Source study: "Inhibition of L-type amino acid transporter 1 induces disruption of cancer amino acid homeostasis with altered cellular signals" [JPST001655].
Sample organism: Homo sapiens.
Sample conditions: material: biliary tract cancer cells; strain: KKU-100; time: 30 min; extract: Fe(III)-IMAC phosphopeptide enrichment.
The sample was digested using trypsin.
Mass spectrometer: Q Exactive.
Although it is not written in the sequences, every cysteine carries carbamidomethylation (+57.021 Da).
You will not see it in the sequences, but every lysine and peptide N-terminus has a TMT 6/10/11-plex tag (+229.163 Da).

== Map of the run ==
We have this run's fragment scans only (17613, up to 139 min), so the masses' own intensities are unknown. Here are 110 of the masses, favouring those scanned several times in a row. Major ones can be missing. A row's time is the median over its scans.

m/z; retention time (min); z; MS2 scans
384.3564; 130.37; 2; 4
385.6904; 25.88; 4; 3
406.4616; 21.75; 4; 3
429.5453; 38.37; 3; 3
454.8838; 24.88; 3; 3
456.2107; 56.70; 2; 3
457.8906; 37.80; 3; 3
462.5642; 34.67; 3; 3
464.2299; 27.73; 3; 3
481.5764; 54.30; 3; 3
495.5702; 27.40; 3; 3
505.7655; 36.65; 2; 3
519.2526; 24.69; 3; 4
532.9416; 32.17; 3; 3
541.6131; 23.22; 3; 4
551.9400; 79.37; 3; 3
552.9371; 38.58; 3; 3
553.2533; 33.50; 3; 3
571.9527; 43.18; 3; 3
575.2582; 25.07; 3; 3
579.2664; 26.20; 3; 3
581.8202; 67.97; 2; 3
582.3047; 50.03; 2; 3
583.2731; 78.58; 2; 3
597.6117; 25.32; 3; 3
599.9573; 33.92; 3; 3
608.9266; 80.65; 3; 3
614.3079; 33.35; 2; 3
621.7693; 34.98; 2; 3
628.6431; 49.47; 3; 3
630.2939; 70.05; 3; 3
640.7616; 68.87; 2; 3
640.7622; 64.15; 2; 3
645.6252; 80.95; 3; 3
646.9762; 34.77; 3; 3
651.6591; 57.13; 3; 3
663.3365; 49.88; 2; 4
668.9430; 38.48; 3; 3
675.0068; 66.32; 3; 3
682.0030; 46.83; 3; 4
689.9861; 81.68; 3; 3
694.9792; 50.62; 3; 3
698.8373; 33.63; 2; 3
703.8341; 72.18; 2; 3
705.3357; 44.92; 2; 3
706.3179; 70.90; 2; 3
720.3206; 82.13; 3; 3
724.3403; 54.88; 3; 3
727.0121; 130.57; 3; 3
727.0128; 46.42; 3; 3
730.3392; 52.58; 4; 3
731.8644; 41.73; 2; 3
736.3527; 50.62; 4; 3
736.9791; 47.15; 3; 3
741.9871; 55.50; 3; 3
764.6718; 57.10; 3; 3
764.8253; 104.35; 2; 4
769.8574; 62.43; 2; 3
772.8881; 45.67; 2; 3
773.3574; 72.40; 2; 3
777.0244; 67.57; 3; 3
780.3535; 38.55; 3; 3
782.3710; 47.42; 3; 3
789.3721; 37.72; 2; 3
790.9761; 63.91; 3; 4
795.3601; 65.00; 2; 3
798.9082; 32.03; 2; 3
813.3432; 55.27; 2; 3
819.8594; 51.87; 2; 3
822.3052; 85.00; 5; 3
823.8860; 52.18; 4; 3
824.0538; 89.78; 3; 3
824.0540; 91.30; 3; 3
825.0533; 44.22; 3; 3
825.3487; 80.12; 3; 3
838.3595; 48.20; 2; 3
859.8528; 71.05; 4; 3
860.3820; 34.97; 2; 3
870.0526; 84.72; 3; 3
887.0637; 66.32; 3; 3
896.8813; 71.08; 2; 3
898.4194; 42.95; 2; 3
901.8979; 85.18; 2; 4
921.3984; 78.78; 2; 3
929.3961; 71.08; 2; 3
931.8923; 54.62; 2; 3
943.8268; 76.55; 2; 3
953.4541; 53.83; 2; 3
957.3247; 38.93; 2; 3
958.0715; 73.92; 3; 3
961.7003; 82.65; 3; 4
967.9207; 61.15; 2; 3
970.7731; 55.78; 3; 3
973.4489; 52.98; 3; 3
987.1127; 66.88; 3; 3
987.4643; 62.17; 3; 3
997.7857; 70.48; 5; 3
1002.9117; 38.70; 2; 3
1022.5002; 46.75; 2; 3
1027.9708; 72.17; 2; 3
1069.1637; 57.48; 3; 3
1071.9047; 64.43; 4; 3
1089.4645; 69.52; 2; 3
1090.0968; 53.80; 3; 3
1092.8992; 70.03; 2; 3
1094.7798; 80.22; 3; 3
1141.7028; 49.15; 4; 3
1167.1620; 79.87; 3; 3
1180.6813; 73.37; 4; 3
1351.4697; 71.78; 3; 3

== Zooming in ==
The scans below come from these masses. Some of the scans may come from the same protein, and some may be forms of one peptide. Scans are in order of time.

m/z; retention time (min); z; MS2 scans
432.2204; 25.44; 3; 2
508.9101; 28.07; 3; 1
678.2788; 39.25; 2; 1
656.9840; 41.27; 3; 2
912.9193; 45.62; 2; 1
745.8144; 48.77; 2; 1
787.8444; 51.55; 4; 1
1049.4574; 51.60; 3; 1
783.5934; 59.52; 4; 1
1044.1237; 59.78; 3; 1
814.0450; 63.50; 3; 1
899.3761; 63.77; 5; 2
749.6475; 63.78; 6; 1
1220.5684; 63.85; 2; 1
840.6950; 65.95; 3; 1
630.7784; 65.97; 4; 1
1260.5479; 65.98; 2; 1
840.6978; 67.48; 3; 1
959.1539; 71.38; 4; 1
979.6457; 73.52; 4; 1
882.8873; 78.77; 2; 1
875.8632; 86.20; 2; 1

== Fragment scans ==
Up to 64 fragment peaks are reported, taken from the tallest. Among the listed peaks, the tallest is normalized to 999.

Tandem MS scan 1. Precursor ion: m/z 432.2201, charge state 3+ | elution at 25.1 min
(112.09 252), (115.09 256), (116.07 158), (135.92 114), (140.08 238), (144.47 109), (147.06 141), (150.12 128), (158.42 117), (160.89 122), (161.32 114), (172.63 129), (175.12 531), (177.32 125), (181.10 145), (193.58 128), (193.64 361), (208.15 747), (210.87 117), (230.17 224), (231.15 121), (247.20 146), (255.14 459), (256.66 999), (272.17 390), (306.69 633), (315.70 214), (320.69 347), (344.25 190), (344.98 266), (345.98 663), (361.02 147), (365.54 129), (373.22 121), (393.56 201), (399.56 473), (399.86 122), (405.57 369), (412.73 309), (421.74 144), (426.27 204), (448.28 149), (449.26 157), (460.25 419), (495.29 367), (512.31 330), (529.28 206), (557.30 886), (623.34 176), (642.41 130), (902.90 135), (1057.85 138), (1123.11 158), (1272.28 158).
Fragment annotation: 175.12 -> y1 +R | 272.17 -> y2 +P | 373.22 -> y3 +T | 460.25 -> y4 +S | 557.30 -> y5 +P | 193.64 -> b1++ +R | 255.14 -> y2-NH3 | 426.27 -> b2-NH3 | 512.31 -> b3-H3PO4 | 256.66 -> b3-H3PO4++ | 320.69 -> b4-H3PO4++ | 412.73 -> b6-H3PO4++ | 399.56 -> prec-H3PO4+++ | 112.09 -> imm R-NH3 | 230.17 -> intact tag
Putative IDs:
  RGS[Phospho]QPSTPR - almost certain, 99%

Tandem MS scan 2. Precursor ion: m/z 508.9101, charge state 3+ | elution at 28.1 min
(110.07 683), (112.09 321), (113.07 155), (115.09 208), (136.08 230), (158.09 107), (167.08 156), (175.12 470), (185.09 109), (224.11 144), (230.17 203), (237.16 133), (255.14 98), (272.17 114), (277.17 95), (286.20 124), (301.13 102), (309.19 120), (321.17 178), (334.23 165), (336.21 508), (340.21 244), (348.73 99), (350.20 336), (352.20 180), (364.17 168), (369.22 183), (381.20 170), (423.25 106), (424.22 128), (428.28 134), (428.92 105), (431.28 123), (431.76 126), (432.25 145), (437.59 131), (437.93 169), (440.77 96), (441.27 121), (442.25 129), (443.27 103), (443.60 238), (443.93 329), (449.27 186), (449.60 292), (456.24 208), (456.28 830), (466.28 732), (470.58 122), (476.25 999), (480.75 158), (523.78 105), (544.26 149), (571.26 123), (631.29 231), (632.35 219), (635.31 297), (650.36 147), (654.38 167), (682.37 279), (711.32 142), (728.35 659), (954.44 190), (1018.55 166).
Fragment annotation: 175.12 -> y1 +R | 237.16 -> b2++ +SR | 350.20 -> b4++ +PE | 442.25 -> b6++ +PS | 523.78 -> b7++ +Y | 158.09 -> y1-NH3 | 381.20 -> y3-H3PO4 | 544.26 -> y4-H3PO4 | 631.29 -> y5-H3PO4 | 728.35 -> y6-H3PO4 | 954.44 -> y8-H3PO4 | 456.28 -> b2-NH3 | 277.17 -> b3-NH3++ | 682.37 -> b4-NH3 | 476.25 -> prec-H3PO4+++ | 167.08 -> int. PS-H2O | 185.09 -> int. PS | 301.13 -> int. YH | 110.07 -> imm H | 112.09 -> imm R-NH3 | 136.08 -> imm Y | 230.17 -> intact tag
Putative IDs:
  SRPEPSYHS[Phospho]R - almost certain, 99%

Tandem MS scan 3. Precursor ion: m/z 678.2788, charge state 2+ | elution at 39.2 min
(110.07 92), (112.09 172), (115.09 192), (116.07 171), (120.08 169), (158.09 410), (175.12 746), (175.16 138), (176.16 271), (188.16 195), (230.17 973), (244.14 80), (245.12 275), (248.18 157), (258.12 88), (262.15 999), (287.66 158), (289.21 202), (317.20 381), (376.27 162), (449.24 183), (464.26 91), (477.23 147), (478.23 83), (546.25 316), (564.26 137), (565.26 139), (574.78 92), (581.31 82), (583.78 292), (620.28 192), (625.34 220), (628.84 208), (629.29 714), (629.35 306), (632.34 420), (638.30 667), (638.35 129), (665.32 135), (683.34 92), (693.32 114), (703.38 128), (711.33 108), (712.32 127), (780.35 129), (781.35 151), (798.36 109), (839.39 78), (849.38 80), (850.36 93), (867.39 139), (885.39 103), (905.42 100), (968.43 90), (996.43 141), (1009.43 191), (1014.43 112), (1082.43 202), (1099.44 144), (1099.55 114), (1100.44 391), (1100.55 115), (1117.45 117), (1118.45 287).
Fragment annotation: 175.12 -> y1 +R | 262.15 -> y2 +S | 478.23 -> y4 +SE | 565.26 -> y5 +S | 712.32 -> y6 +F | 317.20 -> b1 +S | 477.23 -> b2 +C | 158.09 -> y1-NH3 | 244.14 -> y2-H2O | 245.12 -> y2-NH3 | 781.35 -> y7-H3PO4 | 546.25 -> b3-H3PO4 | 693.32 -> b4-H3PO4 | 780.35 -> b5-H3PO4 | 867.39 -> b6-H3PO4 | 996.43 -> b7-H3PO4 | 289.21 -> a1 | 449.24 -> a2 | 629.29 -> prec-H3PO4++ | 112.09 -> imm R-NH3 | 120.08 -> imm F | 230.17 -> intact tag
Putative IDs:
  SCS[Phospho]FSSESR - about even, 60%
  SCSFS[Phospho]SESR - less likely, 25%
  SCSFSS[Phospho]ESR - less likely, 5%
  SCSFSSES[Phospho]R - less likely, 5%

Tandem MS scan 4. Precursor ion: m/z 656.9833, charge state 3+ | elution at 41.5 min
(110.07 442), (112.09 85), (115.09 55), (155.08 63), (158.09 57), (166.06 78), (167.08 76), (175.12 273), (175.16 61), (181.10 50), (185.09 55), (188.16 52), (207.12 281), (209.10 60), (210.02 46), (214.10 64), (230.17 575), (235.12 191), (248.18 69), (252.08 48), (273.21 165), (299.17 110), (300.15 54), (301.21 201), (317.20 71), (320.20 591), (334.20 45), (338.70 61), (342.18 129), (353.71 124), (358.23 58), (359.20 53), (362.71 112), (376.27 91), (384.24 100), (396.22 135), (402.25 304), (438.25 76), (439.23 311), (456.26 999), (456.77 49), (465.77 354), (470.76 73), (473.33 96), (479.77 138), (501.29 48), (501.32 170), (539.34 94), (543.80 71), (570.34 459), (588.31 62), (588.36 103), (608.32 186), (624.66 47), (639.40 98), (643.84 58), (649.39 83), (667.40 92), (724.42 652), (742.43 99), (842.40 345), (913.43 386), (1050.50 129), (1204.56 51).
Fragment annotation: 175.12 -> y1 +R | 359.20 -> y3 +PS | 456.26 -> y4 +P | 842.40 -> y8 | 913.43 -> y9 +A | 1050.50 -> y10 +H | 1204.56 -> y12 +GP | 301.21 -> b1 +A | 402.25 -> b2 +T | 501.32 -> b3 +V | 158.09 -> y1-NH3 | 342.18 -> y3-NH3 | 438.25 -> y4-H2O | 439.23 -> y4-NH3 | 384.24 -> b2-H2O | 570.34 -> b4-H3PO4 | 667.40 -> b5-H3PO4 | 724.42 -> b6-H3PO4 | 479.77 -> b8-H3PO4++ | 543.80 -> b10-H3PO4++ | 608.32 -> b11-H3PO4++ | 643.84 -> b12-H3PO4++ | 273.21 -> a1 | 473.33 -> a3 | 155.08 -> int. PG | 167.08 -> int. PS-H2O | 185.09 -> int. PS | 207.12 -> int. PH-CO | 209.10 -> int. HA | 235.12 -> int. PH | 110.07 -> imm H | 112.09 -> imm R-NH3 | 230.17 -> intact tag
Putative IDs:
  ATVS[Phospho]PGPHAGEAEPPSR - almost certain, 99%

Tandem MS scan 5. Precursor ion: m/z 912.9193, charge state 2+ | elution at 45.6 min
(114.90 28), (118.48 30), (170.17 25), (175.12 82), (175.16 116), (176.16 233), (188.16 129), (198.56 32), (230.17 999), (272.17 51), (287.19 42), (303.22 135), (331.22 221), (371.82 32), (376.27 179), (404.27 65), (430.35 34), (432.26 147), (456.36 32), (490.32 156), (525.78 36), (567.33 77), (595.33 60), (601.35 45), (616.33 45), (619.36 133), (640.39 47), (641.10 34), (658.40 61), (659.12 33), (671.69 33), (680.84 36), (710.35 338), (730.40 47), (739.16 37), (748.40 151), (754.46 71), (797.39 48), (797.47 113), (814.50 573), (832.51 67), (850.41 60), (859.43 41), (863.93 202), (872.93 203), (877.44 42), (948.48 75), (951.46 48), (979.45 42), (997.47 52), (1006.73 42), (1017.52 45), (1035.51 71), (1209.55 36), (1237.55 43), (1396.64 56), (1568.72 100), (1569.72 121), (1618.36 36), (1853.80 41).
Fragment annotation: 376.27 -> y1 +K | 490.32 -> y2 +N | 619.36 -> y3 +E | 748.40 -> y4 +E | 877.44 -> y5 +E | 948.48 -> y6 +A | 331.22 -> b1 +T | 432.26 -> b2 +T | 595.33 -> b3 +Y | 710.35 -> b4 +D | 601.35 -> y3-H2O | 730.40 -> y4-H2O | 859.43 -> y5-H2O | 1396.64 -> y10-H3PO4 | 850.41 -> b6-H3PO4 | 979.45 -> b7-H3PO4 | 303.22 -> a1 | 404.27 -> a2 | 567.33 -> a3 | 863.93 -> prec-H3PO4++ | 230.17 -> intact tag
Putative IDs:
  TTYDS[Phospho]AEEENK - almost certain, 99%

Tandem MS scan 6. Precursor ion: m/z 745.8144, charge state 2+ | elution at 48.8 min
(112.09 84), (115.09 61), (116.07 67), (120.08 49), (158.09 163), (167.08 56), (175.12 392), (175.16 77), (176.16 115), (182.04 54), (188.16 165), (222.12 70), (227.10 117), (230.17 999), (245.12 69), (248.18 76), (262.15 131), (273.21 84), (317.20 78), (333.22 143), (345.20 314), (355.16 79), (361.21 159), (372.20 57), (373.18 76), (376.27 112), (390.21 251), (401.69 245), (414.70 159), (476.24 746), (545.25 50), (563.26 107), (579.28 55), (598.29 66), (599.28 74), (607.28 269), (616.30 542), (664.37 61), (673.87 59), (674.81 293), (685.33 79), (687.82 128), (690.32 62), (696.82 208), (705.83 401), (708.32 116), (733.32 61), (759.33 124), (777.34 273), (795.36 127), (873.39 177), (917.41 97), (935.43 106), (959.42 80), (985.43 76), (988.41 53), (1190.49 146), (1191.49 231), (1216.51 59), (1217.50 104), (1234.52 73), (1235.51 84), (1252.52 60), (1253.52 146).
Fragment annotation: 175.12 -> y1 +R | 262.15 -> y2 +S | 390.21 -> y3 +Q | 616.30 -> y5 +PE | 361.21 -> b1 +M | 476.24 -> b2 +D | 607.28 -> b3 +M | 708.32 -> b4 +T | 158.09 -> y1-NH3 | 245.12 -> y2-NH3 | 372.20 -> y3-H2O | 373.18 -> y3-NH3 | 598.29 -> y5-H2O | 599.28 -> y5-NH3 | 685.33 -> y6-H3PO4 | 917.41 -> y8-H3PO4 | 690.32 -> b4-H2O | 777.34 -> b5-H3PO4 | 333.22 -> a1 | 579.28 -> a3 | 696.82 -> prec-H3PO4++ | 227.10 -> int. PE | 355.16 -> int. PEQ | 112.09 -> imm R-NH3 | 230.17 -> intact tag
Putative IDs:
  MDMTS[Phospho]PEQSR - almost certain, 99%

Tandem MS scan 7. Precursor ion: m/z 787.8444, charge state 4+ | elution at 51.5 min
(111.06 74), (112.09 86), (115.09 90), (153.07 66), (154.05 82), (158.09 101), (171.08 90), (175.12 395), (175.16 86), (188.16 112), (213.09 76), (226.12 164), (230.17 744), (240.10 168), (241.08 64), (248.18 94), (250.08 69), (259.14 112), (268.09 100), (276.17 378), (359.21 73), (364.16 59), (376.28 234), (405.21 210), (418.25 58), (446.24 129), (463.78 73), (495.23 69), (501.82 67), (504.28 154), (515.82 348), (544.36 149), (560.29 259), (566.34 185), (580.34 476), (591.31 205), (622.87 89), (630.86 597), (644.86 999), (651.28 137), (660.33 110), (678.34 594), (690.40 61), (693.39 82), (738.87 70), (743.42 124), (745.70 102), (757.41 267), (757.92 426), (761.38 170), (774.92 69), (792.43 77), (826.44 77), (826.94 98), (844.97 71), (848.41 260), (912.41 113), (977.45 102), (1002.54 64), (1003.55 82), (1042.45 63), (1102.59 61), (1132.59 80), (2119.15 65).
Fragment annotation: 175.12 -> y1 +R | 276.17 -> y2 +T | 405.21 -> y3 +E | 504.28 -> y4 +V | 591.31 -> y5 +S | 678.34 -> y6 +S | 912.41 -> y8 +SM[Oxidation] | 446.24 -> b2 +SE | 560.29 -> b3 +N | 515.82 -> b5++ +LK | 580.34 -> b6++ +E | 644.86 -> b7++ +E | 693.39 -> b8++ +P | 757.41 -> b9++ +Q | 158.09 -> y1-NH3 | 259.14 -> y2-NH3 | 660.33 -> y6-H2O | 761.38 -> y7-CH4SO | 848.41 -> y8-CH4SO | 977.45 -> y9-CH4SO | 418.25 -> a2 | 226.12 -> int. PQ | 112.09 -> imm R-NH3 | 230.17 -> intact tag | 757.92 -> b9++ isotope
Putative IDs:
  SENLKEEPQS[Phospho]S[Phospho]EEESM[Oxidation]SSVETR with an M+2 precursor - more likely than not, 65%
  SENLKEEPQSS[Phospho]EEES[Phospho]M[Oxidation]SSVETR with an M+2 precursor - less likely, 15%
  SENLKEEPQS[Phospho]SEEES[Phospho]M[Oxidation]SSVETR with an M+2 precursor - less likely, 15%

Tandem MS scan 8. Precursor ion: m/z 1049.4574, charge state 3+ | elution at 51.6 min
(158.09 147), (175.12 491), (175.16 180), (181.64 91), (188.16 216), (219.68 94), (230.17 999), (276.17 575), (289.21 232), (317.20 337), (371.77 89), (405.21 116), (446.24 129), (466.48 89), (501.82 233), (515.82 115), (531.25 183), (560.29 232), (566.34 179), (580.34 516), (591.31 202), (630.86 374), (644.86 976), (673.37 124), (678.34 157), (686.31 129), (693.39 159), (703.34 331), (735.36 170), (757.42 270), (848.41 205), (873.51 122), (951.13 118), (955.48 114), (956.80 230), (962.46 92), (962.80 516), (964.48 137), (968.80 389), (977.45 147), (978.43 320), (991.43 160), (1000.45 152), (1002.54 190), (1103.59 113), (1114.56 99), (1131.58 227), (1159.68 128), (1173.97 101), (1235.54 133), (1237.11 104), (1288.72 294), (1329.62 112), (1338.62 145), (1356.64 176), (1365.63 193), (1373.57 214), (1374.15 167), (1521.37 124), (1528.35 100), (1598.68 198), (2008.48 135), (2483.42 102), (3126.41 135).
Fragment annotation: 175.12 -> y1 +R | 276.17 -> y2 +T | 405.21 -> y3 +E | 591.31 -> y5 +SV | 678.34 -> y6 +S | 317.20 -> b1 +S | 446.24 -> b2 +E | 560.29 -> b3 +N | 673.37 -> b4 +L | 515.82 -> b5++ +K | 1159.68 -> b6 +E | 580.34 -> b6++ | 1288.72 -> b7 +E | 644.86 -> b7++ | 693.39 -> b8++ +P | 757.42 -> b9++ +Q | 158.09 -> y1-NH3 | 964.48 -> b13-H3PO4++ | 289.21 -> a1 | 230.17 -> intact tag
Putative IDs:
  SENLKEEPQSS[Phospho]EEES[Phospho]M[Oxidation]SSVETR - about even, 55%
  SENLKEEPQS[Phospho]SEEES[Phospho]M[Oxidation]SSVETR - about even, 40%

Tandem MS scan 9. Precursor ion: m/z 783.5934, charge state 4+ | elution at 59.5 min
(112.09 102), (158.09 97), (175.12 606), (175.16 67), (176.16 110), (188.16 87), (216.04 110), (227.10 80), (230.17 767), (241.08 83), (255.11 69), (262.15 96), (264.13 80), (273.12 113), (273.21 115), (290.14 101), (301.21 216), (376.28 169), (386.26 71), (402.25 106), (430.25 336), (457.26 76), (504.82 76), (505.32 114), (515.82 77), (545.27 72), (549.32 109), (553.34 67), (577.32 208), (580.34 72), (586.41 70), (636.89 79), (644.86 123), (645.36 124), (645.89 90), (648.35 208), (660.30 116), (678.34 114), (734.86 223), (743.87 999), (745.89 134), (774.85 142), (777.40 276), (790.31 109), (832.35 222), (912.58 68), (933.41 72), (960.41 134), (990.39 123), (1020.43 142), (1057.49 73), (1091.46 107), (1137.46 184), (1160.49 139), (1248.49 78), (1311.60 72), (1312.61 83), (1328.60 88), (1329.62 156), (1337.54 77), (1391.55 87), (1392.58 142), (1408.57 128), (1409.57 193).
Fragment annotation: 175.12 -> y1 +R | 678.34 -> y6 | 515.82 -> b5++ | 580.34 -> b6++ +E | 644.86 -> b7++ +E | 158.09 -> y1-NH3 | 112.09 -> imm R-NH3 | 230.17 -> intact tag | 645.36 -> b7++ isotope
Putative IDs:
  SENLKEEPQSS[Phospho]EEES[Phospho]MSSVETR with an M+1 precursor - less likely, 20%
  SENLKEEPQS[Phospho]SEEES[Phospho]MSSVETR with an M+1 precursor - less likely, 15%
  SENLKEEPQS[Phospho]S[Phospho]EEESMSSVETR with an M+1 precursor - less likely, 5%
  another sequence or form - about even, 60%

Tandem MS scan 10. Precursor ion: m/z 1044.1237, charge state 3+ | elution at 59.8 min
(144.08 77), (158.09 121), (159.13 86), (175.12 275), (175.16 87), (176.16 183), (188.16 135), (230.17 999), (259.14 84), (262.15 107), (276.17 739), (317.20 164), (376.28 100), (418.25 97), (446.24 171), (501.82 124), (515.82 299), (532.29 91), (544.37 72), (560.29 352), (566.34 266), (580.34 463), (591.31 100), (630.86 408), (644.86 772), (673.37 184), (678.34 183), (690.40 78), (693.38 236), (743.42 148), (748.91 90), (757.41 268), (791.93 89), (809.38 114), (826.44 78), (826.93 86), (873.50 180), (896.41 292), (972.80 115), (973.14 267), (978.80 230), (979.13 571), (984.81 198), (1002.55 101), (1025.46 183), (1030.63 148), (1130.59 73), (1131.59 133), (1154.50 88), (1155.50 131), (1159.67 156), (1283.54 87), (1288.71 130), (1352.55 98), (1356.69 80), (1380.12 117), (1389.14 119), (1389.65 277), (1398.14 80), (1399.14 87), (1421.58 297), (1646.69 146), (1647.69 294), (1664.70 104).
Fragment annotation: 175.12 -> y1 +R | 276.17 -> y2 +T | 591.31 -> y5 +SVE | 678.34 -> y6 +S | 809.38 -> y7 +M | 896.41 -> y8 +S | 1025.46 -> y9 +E | 1154.50 -> y10 +E | 1283.54 -> y11 +E | 317.20 -> b1 +S | 446.24 -> b2 +E | 560.29 -> b3 +N | 673.37 -> b4 +L | 1030.63 -> b5 +K | 515.82 -> b5++ | 1159.67 -> b6 +E | 580.34 -> b6++ | 1288.71 -> b7 +E | 644.86 -> b7++ | 693.38 -> b8++ +P | 757.41 -> b9++ +Q | 158.09 -> y1-NH3 | 259.14 -> y2-NH3 | 1352.55 -> y12-H3PO4 | 748.91 -> b9-NH3++ | 791.93 -> b10-H3PO4++ | 418.25 -> a2 | 532.29 -> a3 | 230.17 -> intact tag
Putative IDs:
  SENLKEEPQS[Phospho]S[Phospho]EEESMSSVETR - almost certain, 99%

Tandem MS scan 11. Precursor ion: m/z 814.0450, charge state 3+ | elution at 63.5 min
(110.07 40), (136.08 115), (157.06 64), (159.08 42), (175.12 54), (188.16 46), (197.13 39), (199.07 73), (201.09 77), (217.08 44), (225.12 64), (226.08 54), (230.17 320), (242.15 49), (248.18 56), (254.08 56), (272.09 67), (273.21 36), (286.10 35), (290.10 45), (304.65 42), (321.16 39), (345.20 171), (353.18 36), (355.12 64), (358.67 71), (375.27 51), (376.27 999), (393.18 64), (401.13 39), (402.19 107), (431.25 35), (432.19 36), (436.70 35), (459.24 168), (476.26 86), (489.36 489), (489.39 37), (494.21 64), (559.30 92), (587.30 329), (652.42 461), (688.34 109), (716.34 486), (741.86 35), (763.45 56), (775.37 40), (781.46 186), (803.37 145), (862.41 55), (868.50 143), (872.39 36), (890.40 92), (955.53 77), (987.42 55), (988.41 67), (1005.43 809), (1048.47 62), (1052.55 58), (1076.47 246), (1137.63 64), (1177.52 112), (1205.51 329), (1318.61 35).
Fragment annotation: 376.27 -> y1 +K | 489.36 -> y2 +I | 652.42 -> y3 +Y | 781.46 -> y4 +E | 868.50 -> y5 +S | 955.53 -> y6 +S | 1048.47 -> y16++ | 345.20 -> b1 +D | 459.24 -> b2 +N | 587.30 -> b3 +Q | 716.34 -> b4 +E | 803.37 -> b5 +S | 890.40 -> b6 +S | 1005.43 -> b7 +D | 1076.47 -> b8 +A | 1205.51 -> b9 +E | 763.45 -> y4-H2O | 1137.63 -> y8-H3PO4 | 872.39 -> b6-H2O | 987.42 -> b7-H2O | 988.41 -> b7-NH3 | 431.25 -> a2 | 559.30 -> a3 | 688.34 -> a4 | 775.37 -> a5 | 862.41 -> a6 | 1177.52 -> a9 | 199.07 -> int. ES-H2O | 201.09 -> int. AE | 217.08 -> int. ES | 272.09 -> int. SSD-H2O | 290.10 -> int. SSD | 136.08 -> imm Y | 230.17 -> intact tag
Putative IDs:
  DNQESSDAELS[Phospho]SSEYIK - highly likely, 95%

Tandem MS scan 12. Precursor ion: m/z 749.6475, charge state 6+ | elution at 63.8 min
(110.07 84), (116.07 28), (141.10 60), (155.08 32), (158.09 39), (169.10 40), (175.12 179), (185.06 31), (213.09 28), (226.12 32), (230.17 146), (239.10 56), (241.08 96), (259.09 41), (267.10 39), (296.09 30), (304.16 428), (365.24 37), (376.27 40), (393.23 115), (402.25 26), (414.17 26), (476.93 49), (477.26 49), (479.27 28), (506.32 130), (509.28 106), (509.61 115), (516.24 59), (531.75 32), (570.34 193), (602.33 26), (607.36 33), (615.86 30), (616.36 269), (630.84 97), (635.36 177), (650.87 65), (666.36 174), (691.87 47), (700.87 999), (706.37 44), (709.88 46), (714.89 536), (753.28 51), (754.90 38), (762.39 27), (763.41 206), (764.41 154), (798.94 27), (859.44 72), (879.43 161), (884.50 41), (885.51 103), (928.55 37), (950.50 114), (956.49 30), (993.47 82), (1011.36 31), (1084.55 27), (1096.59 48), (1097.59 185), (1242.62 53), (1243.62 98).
Fragment annotation: 175.12 -> y1 +R | 402.25 -> y4 +GLG | 570.34 -> y6 +PA | 950.50 -> y10 | 602.33 -> y12++ +PR | 630.84 -> y13++ +G | 666.36 -> y14++ +A | 714.89 -> y15++ +P | 476.93 -> y15+++ | 763.41 -> y16++ +P | 509.28 -> y16+++ | 798.94 -> y17++ +A | 393.23 -> b1 +Y | 506.32 -> b2 +L | 635.36 -> b3 +E | 764.41 -> b4 +E | 879.43 -> b5 +D | 993.47 -> b6 +N | 158.09 -> y1-NH3 | 706.37 -> y15-NH3++ | 754.90 -> y16-NH3++ | 365.24 -> a1 | 607.36 -> a3 | 141.10 -> int. AP-CO | 155.08 -> int. GP | 169.10 -> int. AP | 226.12 -> int. PAG | 241.08 -> int. EE-H2O | 259.09 -> int. EE | 479.27 -> int. PAGPR | 110.07 -> imm H | 230.17 -> intact tag | 477.26 -> y15+++ isotope | 509.61 -> y16+++ isotope
Putative IDs:
  YLEEDNS[Phospho]DES[Phospho]DAEGEHGDGAEEEAPPAGPRPGPEPAGLGR - highly likely, 90%

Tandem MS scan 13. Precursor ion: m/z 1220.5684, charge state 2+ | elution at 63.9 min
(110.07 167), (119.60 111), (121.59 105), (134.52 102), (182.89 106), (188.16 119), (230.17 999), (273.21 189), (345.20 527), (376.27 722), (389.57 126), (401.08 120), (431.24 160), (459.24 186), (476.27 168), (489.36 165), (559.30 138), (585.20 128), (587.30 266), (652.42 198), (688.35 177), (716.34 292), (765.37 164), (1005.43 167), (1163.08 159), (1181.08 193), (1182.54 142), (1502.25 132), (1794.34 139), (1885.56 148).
Fragment annotation: 376.27 -> y1 +K | 489.36 -> y2 +I | 652.42 -> y3 +Y | 345.20 -> b1 +D | 459.24 -> b2 +N | 587.30 -> b3 +Q | 716.34 -> b4 +E | 1005.43 -> b7 +SSD | 431.24 -> a2 | 559.30 -> a3 | 688.35 -> a4 | 230.17 -> intact tag
Putative IDs:
  DNQESSDAELS[Phospho]SSEYIK - less likely, 30%
  DNQESSDAELSS[Phospho]SEYIK - less likely, 30%
  DNQESSDAELSSS[Phospho]EYIK - less likely, 30%

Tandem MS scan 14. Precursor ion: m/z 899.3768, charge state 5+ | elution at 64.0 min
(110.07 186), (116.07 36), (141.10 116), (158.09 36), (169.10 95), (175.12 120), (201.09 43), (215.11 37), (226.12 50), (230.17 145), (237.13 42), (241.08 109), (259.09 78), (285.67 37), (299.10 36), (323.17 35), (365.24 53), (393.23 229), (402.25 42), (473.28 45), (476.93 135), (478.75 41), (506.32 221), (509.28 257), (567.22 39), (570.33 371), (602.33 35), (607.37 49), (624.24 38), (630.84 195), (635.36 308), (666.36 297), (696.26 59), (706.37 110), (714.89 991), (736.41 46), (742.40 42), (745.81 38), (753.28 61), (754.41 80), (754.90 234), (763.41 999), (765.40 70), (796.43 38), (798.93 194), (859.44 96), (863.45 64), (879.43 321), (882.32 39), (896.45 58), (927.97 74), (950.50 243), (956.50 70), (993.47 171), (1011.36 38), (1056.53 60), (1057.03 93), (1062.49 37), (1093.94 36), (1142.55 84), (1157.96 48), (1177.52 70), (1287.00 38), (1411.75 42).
The same neutral mass as scan 12, at another charge and at about the same time. Recurring here: scan 12's y12++, y13++, y14++, y15++, y15+++, y16++, y16+++ and y17++.
Fragment annotation: 175.12 -> y1 +R | 402.25 -> y4 +GLG | 473.28 -> y5 +A | 570.33 -> y6 +P | 285.67 -> y6++ | 796.43 -> y8 +PE | 950.50 -> y10 +PG | 602.33 -> y12++ +PR | 630.84 -> y13++ +G | 666.36 -> y14++ +A | 714.89 -> y15++ +P | 476.93 -> y15+++ | 763.41 -> y16++ +P | 509.28 -> y16+++ | 798.93 -> y17++ +A | 863.45 -> y18++ +E | 927.97 -> y19++ +E | 1056.53 -> y22++ +GAE | 1142.55 -> y24++ +GD | 393.23 -> b1 +Y | 506.32 -> b2 +L | 635.36 -> b3 +E | 879.43 -> b5 +ED | 993.47 -> b6 +N | 158.09 -> y1-NH3 | 215.11 -> y2-NH3 | 1411.75 -> y15-NH3 | 706.37 -> y15-NH3++ | 754.41 -> y16-H2O++ | 754.90 -> y16-NH3++ | 1062.49 -> b7-H3PO4 | 1177.52 -> b8-H3PO4 | 365.24 -> a1 | 607.37 -> a3 | 141.10 -> int. AP-CO | 169.10 -> int. AP | 201.09 -> int. AE | 226.12 -> int. PAG | 241.08 -> int. EE-H2O | 259.09 -> int. EE | 323.17 -> int. PPAG | 110.07 -> imm H | 230.17 -> intact tag | 1057.03 -> y22++ isotope
Putative IDs:
  YLEEDNS[Phospho]DES[Phospho]DAEGEHGDGAEEEAPPAGPRPGPEPAGLGR - almost certain, 99%

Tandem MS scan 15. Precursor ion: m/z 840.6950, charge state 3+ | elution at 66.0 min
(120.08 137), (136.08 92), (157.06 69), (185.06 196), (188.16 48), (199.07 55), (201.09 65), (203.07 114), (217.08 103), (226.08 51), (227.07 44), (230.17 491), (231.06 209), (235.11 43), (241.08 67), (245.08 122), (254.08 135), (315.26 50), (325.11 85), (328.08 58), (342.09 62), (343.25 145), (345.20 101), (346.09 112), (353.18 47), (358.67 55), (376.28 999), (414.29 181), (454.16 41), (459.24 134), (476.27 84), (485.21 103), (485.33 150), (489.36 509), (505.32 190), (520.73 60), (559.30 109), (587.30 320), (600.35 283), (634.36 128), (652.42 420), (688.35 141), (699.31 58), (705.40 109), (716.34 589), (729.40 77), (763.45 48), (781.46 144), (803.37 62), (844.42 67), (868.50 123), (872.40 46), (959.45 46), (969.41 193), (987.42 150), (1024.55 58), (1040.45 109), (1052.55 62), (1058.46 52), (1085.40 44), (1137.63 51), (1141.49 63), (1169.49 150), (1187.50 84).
Against scan 11, the neutral mass is about 79.95 Da heavier. The peaks in common include scan 11's b3, b4, b5, y1, y2, y3, y4 and y5. Moved by the same mass: that scan's b7 to 1085.40.
Fragment annotation: 376.28 -> y1 +K | 489.36 -> y2 +I | 652.42 -> y3 +Y | 781.46 -> y4 +E | 868.50 -> y5 +S | 345.20 -> b1 +D | 459.24 -> b2 +N | 587.30 -> b3 +Q | 716.34 -> b4 +E | 803.37 -> b5 +S | 1085.40 -> b7 +S[Phospho]D | 763.45 -> y4-H2O | 1024.55 -> y7-H3PO4 | 1137.63 -> y8-H3PO4 | 699.31 -> b4-NH3 | 872.40 -> b6-H3PO4 | 987.42 -> b7-H3PO4 | 1058.46 -> b8-H3PO4 | 1187.50 -> b9-H3PO4 | 559.30 -> a3 | 688.35 -> a4 | 199.07 -> int. ES-H2O | 201.09 -> int. AE | 217.08 -> int. ES | 136.08 -> imm Y | 230.17 -> intact tag
Putative IDs:
  DNQESS[Phospho]DAELS[Phospho]SSEYIK - about even, 50%
  DNQESS[Phospho]DAELSS[Phospho]SEYIK - less likely, 35%
  another sequence or form - less likely, 15%

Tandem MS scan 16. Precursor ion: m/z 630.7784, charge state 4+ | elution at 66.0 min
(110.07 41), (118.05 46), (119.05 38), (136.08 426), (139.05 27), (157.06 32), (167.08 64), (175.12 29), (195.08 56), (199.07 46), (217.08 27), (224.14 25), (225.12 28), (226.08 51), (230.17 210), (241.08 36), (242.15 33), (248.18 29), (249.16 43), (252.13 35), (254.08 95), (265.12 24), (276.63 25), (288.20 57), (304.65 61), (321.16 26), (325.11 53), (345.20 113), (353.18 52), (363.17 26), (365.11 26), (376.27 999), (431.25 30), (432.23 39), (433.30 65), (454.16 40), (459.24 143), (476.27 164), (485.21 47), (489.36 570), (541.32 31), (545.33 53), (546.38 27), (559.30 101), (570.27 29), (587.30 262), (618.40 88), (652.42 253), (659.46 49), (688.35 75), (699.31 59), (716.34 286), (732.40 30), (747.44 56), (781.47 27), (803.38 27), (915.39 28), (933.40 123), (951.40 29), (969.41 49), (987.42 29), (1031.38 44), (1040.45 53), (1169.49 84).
Fragment annotation: 376.27 -> y1 +K | 489.36 -> y2 +I | 652.42 -> y3 +Y | 781.47 -> y4 +E | 345.20 -> b1 +D | 459.24 -> b2 +N | 587.30 -> b3 +Q | 716.34 -> b4 +E | 803.38 -> b5 +S | 570.27 -> b3-NH3 | 699.31 -> b4-NH3 | 987.42 -> b7-H3PO4 | 431.25 -> a2 | 559.30 -> a3 | 688.35 -> a4 | 199.07 -> int. ES-H2O | 217.08 -> int. ES | 136.08 -> imm Y | 230.17 -> intact tag
Putative IDs:
  DNQESS[Phospho]DAELS[Phospho]SSEYIK - less likely, 30%
  DNQESS[Phospho]DAELSS[Phospho]SEYIK - less likely, 15%
  DNQESS[Phospho]DAELSSS[Phospho]EYIK - less likely, 15%
  DNQESSDAELS[Phospho]S[Phospho]SEYIK - less likely, 10%
  another sequence or form - less likely, 30%

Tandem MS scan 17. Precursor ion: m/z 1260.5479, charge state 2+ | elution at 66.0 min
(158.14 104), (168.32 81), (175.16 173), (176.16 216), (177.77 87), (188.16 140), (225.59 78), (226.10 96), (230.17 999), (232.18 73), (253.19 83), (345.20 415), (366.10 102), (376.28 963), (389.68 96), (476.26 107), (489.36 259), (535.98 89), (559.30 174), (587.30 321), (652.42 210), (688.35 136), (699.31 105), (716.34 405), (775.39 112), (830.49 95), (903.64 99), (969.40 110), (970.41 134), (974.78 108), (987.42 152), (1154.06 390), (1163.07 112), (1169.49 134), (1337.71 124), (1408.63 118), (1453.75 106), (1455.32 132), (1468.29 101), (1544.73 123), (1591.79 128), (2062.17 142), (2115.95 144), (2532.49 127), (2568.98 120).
Fragment annotation: 376.28 -> y1 +K | 489.36 -> y2 +I | 652.42 -> y3 +Y | 345.20 -> b1 +D | 587.30 -> b3 +NQ | 716.34 -> b4 +E | 1337.71 -> y10-H3PO4 | 699.31 -> b4-NH3 | 987.42 -> b7-H3PO4 | 559.30 -> a3 | 688.35 -> a4 | 230.17 -> intact tag
Putative IDs:
  DNQESS[Phospho]DAELSSS[Phospho]EYIK - less likely, 15%
  DNQESS[Phospho]DAELSS[Phospho]SEYIK - less likely, 15%
  DNQESS[Phospho]DAELS[Phospho]SSEYIK - less likely, 15%
  DNQES[Phospho]SDAELSSS[Phospho]EYIK - less likely, 15%
  another sequence or form - about even, 40%

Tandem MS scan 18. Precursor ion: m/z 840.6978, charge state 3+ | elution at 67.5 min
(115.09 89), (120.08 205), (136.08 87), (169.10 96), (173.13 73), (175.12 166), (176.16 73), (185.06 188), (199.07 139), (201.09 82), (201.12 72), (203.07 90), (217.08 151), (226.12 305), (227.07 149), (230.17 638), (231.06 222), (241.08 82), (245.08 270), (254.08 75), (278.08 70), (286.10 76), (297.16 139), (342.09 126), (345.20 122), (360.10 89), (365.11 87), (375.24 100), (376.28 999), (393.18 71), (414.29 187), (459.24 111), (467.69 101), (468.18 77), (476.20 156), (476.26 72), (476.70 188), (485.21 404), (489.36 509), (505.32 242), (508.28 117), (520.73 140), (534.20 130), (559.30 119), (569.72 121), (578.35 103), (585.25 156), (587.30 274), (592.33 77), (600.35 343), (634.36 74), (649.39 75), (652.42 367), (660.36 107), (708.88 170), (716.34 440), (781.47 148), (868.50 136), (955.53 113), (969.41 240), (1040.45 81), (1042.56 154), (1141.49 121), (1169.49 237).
Against scan 11, the neutral mass is about 79.96 Da heavier. Recurring here: scan 11's b3, b4, y1, y2, y3, y4, y5 and y6.
Fragment annotation: 376.28 -> y1 +K | 489.36 -> y2 +I | 652.42 -> y3 +Y | 781.47 -> y4 +E | 868.50 -> y5 +S | 955.53 -> y6 +S | 1042.56 -> y7 +S | 345.20 -> b1 +D | 459.24 -> b2 +N | 587.30 -> b3 +Q | 716.34 -> b4 +E | 559.30 -> a3 | 136.08 -> imm Y | 230.17 -> intact tag
Putative IDs:
  DNQES[Phospho]S[Phospho]DAELSSSEYIK - almost certain, 99%

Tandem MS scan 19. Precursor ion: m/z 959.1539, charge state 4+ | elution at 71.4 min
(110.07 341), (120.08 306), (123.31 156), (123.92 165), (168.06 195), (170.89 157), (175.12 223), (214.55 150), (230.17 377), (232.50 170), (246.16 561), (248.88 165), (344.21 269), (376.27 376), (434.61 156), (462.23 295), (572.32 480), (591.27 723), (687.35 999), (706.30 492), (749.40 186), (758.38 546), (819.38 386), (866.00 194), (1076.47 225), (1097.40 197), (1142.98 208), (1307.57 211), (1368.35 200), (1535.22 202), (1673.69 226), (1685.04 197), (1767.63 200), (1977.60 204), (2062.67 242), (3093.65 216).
Fragment annotation: 175.12 -> y1 +R | 246.16 -> y2 +A | 462.23 -> y4 +SE | 591.27 -> y5 +E | 706.30 -> y6 +D | 819.38 -> y7 +L | 1076.47 -> y9 +EQ | 344.21 -> b1 +N | 572.32 -> b3 +ID | 687.35 -> b4 +D | 758.38 -> b5 +A | 1142.98 -> b17++ | 110.07 -> imm H | 120.08 -> imm F | 230.17 -> intact tag
Putative IDs:
  NIDDAS[Phospho]QMDLFHRDSDDDQTEEQLDESEAR - about even, 60%
  NIDDASQMDLFHRDS[Phospho]DDDQTEEQLDESEAR - less likely, 25%
  another sequence or form - less likely, 15%

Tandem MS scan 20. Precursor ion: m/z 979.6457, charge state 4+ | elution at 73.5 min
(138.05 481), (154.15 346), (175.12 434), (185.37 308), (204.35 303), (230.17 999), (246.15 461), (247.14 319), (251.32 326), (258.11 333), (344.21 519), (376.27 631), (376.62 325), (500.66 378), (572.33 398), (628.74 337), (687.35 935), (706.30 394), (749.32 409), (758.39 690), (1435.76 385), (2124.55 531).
Fragment annotation: 175.12 -> y1 +R | 246.15 -> y2 +A | 706.30 -> y6 | 344.21 -> b1 +N | 572.33 -> b3 +ID | 687.35 -> b4 +D | 758.39 -> b5 +A | 230.17 -> intact tag
Putative IDs:
  NIDDAS[Phospho]QMDLFHRDS[Phospho]DDDQTEEQLDESEAR with an M+2 precursor - less likely, 30%
  NIDDAS[Phospho]QMDLFHRDSDDDQT[Phospho]EEQLDESEAR with an M+2 precursor - less likely, 15%
  NIDDASQMDLFHRDS[Phospho]DDDQT[Phospho]EEQLDESEAR with an M+2 precursor - less likely, 5%
  another sequence or form - about even, 50%

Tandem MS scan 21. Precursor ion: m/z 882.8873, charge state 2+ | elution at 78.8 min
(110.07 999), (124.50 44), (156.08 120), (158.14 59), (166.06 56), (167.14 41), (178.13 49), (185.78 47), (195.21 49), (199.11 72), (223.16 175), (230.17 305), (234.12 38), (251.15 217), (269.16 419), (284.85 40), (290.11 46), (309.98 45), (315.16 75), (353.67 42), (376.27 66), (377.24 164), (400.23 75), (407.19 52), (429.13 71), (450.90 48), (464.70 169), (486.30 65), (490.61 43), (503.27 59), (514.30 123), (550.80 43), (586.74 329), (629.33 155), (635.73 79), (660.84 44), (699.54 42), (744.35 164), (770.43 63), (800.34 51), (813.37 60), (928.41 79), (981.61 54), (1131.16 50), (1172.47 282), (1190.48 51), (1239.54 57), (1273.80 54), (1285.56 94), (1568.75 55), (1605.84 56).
Fragment annotation: 269.16 -> y2 +HI | 377.24 -> b1 +F | 514.30 -> b2 +H | 629.33 -> b3 +D | 744.35 -> b4 +D | 635.73 -> b8++ | 251.15 -> y2-H2O | 813.37 -> b5-H3PO4 | 928.41 -> b6-H3PO4 | 464.70 -> b6-H3PO4++ | 1172.47 -> b8-H3PO4 | 586.74 -> b8-H3PO4++ | 1285.56 -> b9-H3PO4 | 486.30 -> a2 | 110.07 -> imm H | 230.17 -> intact tag
Putative IDs:
  FHDDS[Phospho]DEDLLHI - almost certain, 99%

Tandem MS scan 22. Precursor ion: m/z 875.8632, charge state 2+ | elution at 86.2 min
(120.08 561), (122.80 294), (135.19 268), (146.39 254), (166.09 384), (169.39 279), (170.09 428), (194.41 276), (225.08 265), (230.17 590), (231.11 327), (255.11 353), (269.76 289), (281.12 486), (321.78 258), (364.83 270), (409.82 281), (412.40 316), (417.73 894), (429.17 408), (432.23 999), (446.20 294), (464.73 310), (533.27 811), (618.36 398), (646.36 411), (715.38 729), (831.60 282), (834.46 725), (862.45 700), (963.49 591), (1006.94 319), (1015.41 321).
Fragment annotation: 166.09 -> y1 +F | 432.23 -> b2 +SD | 533.27 -> b3 +T | 646.36 -> b4 +I | 715.38 -> b5-H3PO4 | 862.45 -> b6-H3PO4 | 963.49 -> b7-H3PO4 | 618.36 -> a4 | 120.08 -> imm F | 230.17 -> intact tag
Putative IDs:
  SDTIS[Phospho]FTQT[Phospho]SQF - about even, 55%
  SDTIS[Phospho]FTQTS[Phospho]QF - less likely, 30%
  another sequence or form - less likely, 15%

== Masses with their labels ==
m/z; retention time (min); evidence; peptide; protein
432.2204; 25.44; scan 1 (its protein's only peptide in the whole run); RGS[Phospho]QPSTPR; MEX3C (rests on one peptide)
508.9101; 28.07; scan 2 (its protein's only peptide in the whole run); SRPEPSYHS[Phospho]R; SAMD4B (rests on one peptide)
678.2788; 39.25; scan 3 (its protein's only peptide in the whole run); SCS[Phospho]FSSESR (site uncertain); DENND4C (rests on one peptide)
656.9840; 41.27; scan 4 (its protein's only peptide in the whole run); ATVS[Phospho]PGPHAGEAEPPSR; PER2 (rests on one peptide)
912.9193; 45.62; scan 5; TTYDS[Phospho]AEEENK; CLSPN
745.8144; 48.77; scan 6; MDMTS[Phospho]PEQSR; CHAMP1
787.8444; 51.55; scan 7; SENLKEEPQS[Phospho]S[Phospho]EEESM[Oxidation]SSVETR with an M+2 precursor (site uncertain); CHD9
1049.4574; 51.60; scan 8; SENLKEEPQSS[Phospho]EEES[Phospho]M[Oxidation]SSVETR (site uncertain); CHD9
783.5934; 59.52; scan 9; SENLKEEPQSS[Phospho]EEES[Phospho]MSSVETR with an M+1 precursor (only a guess); CHD9, if the peptide is right
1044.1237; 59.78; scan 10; SENLKEEPQS[Phospho]S[Phospho]EEESMSSVETR; CHD9
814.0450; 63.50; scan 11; DNQESSDAELS[Phospho]SSEYIK; CHAMP1
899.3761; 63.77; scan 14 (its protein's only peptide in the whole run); YLEEDNS[Phospho]DES[Phospho]DAEGEHGDGAEEEAPPAGPRPGPEPAGLGR; UNC93B1 (rests on one peptide)
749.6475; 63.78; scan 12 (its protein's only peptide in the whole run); YLEEDNS[Phospho]DES[Phospho]DAEGEHGDGAEEEAPPAGPRPGPEPAGLGR; UNC93B1 (rests on one peptide)
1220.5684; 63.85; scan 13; DNQESSDAELS[Phospho]SSEYIK (site uncertain); CHAMP1
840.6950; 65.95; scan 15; DNQESS[Phospho]DAELS[Phospho]SSEYIK (site uncertain); CHAMP1
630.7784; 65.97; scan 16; DNQESS[Phospho]DAELS[Phospho]SSEYIK (only a guess); CHAMP1, if the peptide is right
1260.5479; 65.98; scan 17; DNQESS[Phospho]DAELSSS[Phospho]EYIK (only a guess); CHAMP1, if the peptide is right
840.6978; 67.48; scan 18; DNQES[Phospho]S[Phospho]DAELSSSEYIK; CHAMP1
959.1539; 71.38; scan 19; NIDDAS[Phospho]QMDLFHRDSDDDQTEEQLDESEAR (site uncertain); CLSPN
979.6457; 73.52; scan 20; NIDDAS[Phospho]QMDLFHRDS[Phospho]DDDQTEEQLDESEAR with an M+2 precursor (only a guess); CLSPN, if the peptide is right
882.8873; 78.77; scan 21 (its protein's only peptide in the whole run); FHDDS[Phospho]DEDLLHI; IGF2R (rests on one peptide)
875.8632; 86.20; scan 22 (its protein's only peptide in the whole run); SDTIS[Phospho]FTQT[Phospho]SQF (site uncertain); SLC1A1 (rests on one peptide)

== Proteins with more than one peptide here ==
- Scans 5 and 19: 2 peptides of Claspin (CLSPN, Q9HAW4). These scans cover residues 79-89 and 1142-1171 of its 1339 residues. Scan 20 may belong here too.
- Scans 6, 11, 13, 15 and 18: 2 peptides of Chromosome alignment-maintaining phosphoprotein 1 (CHAMP1, Q96JM3). These scans cover residues 622-638 and 671-680 of its 812 residues. Scans 16 and 17 may belong here too.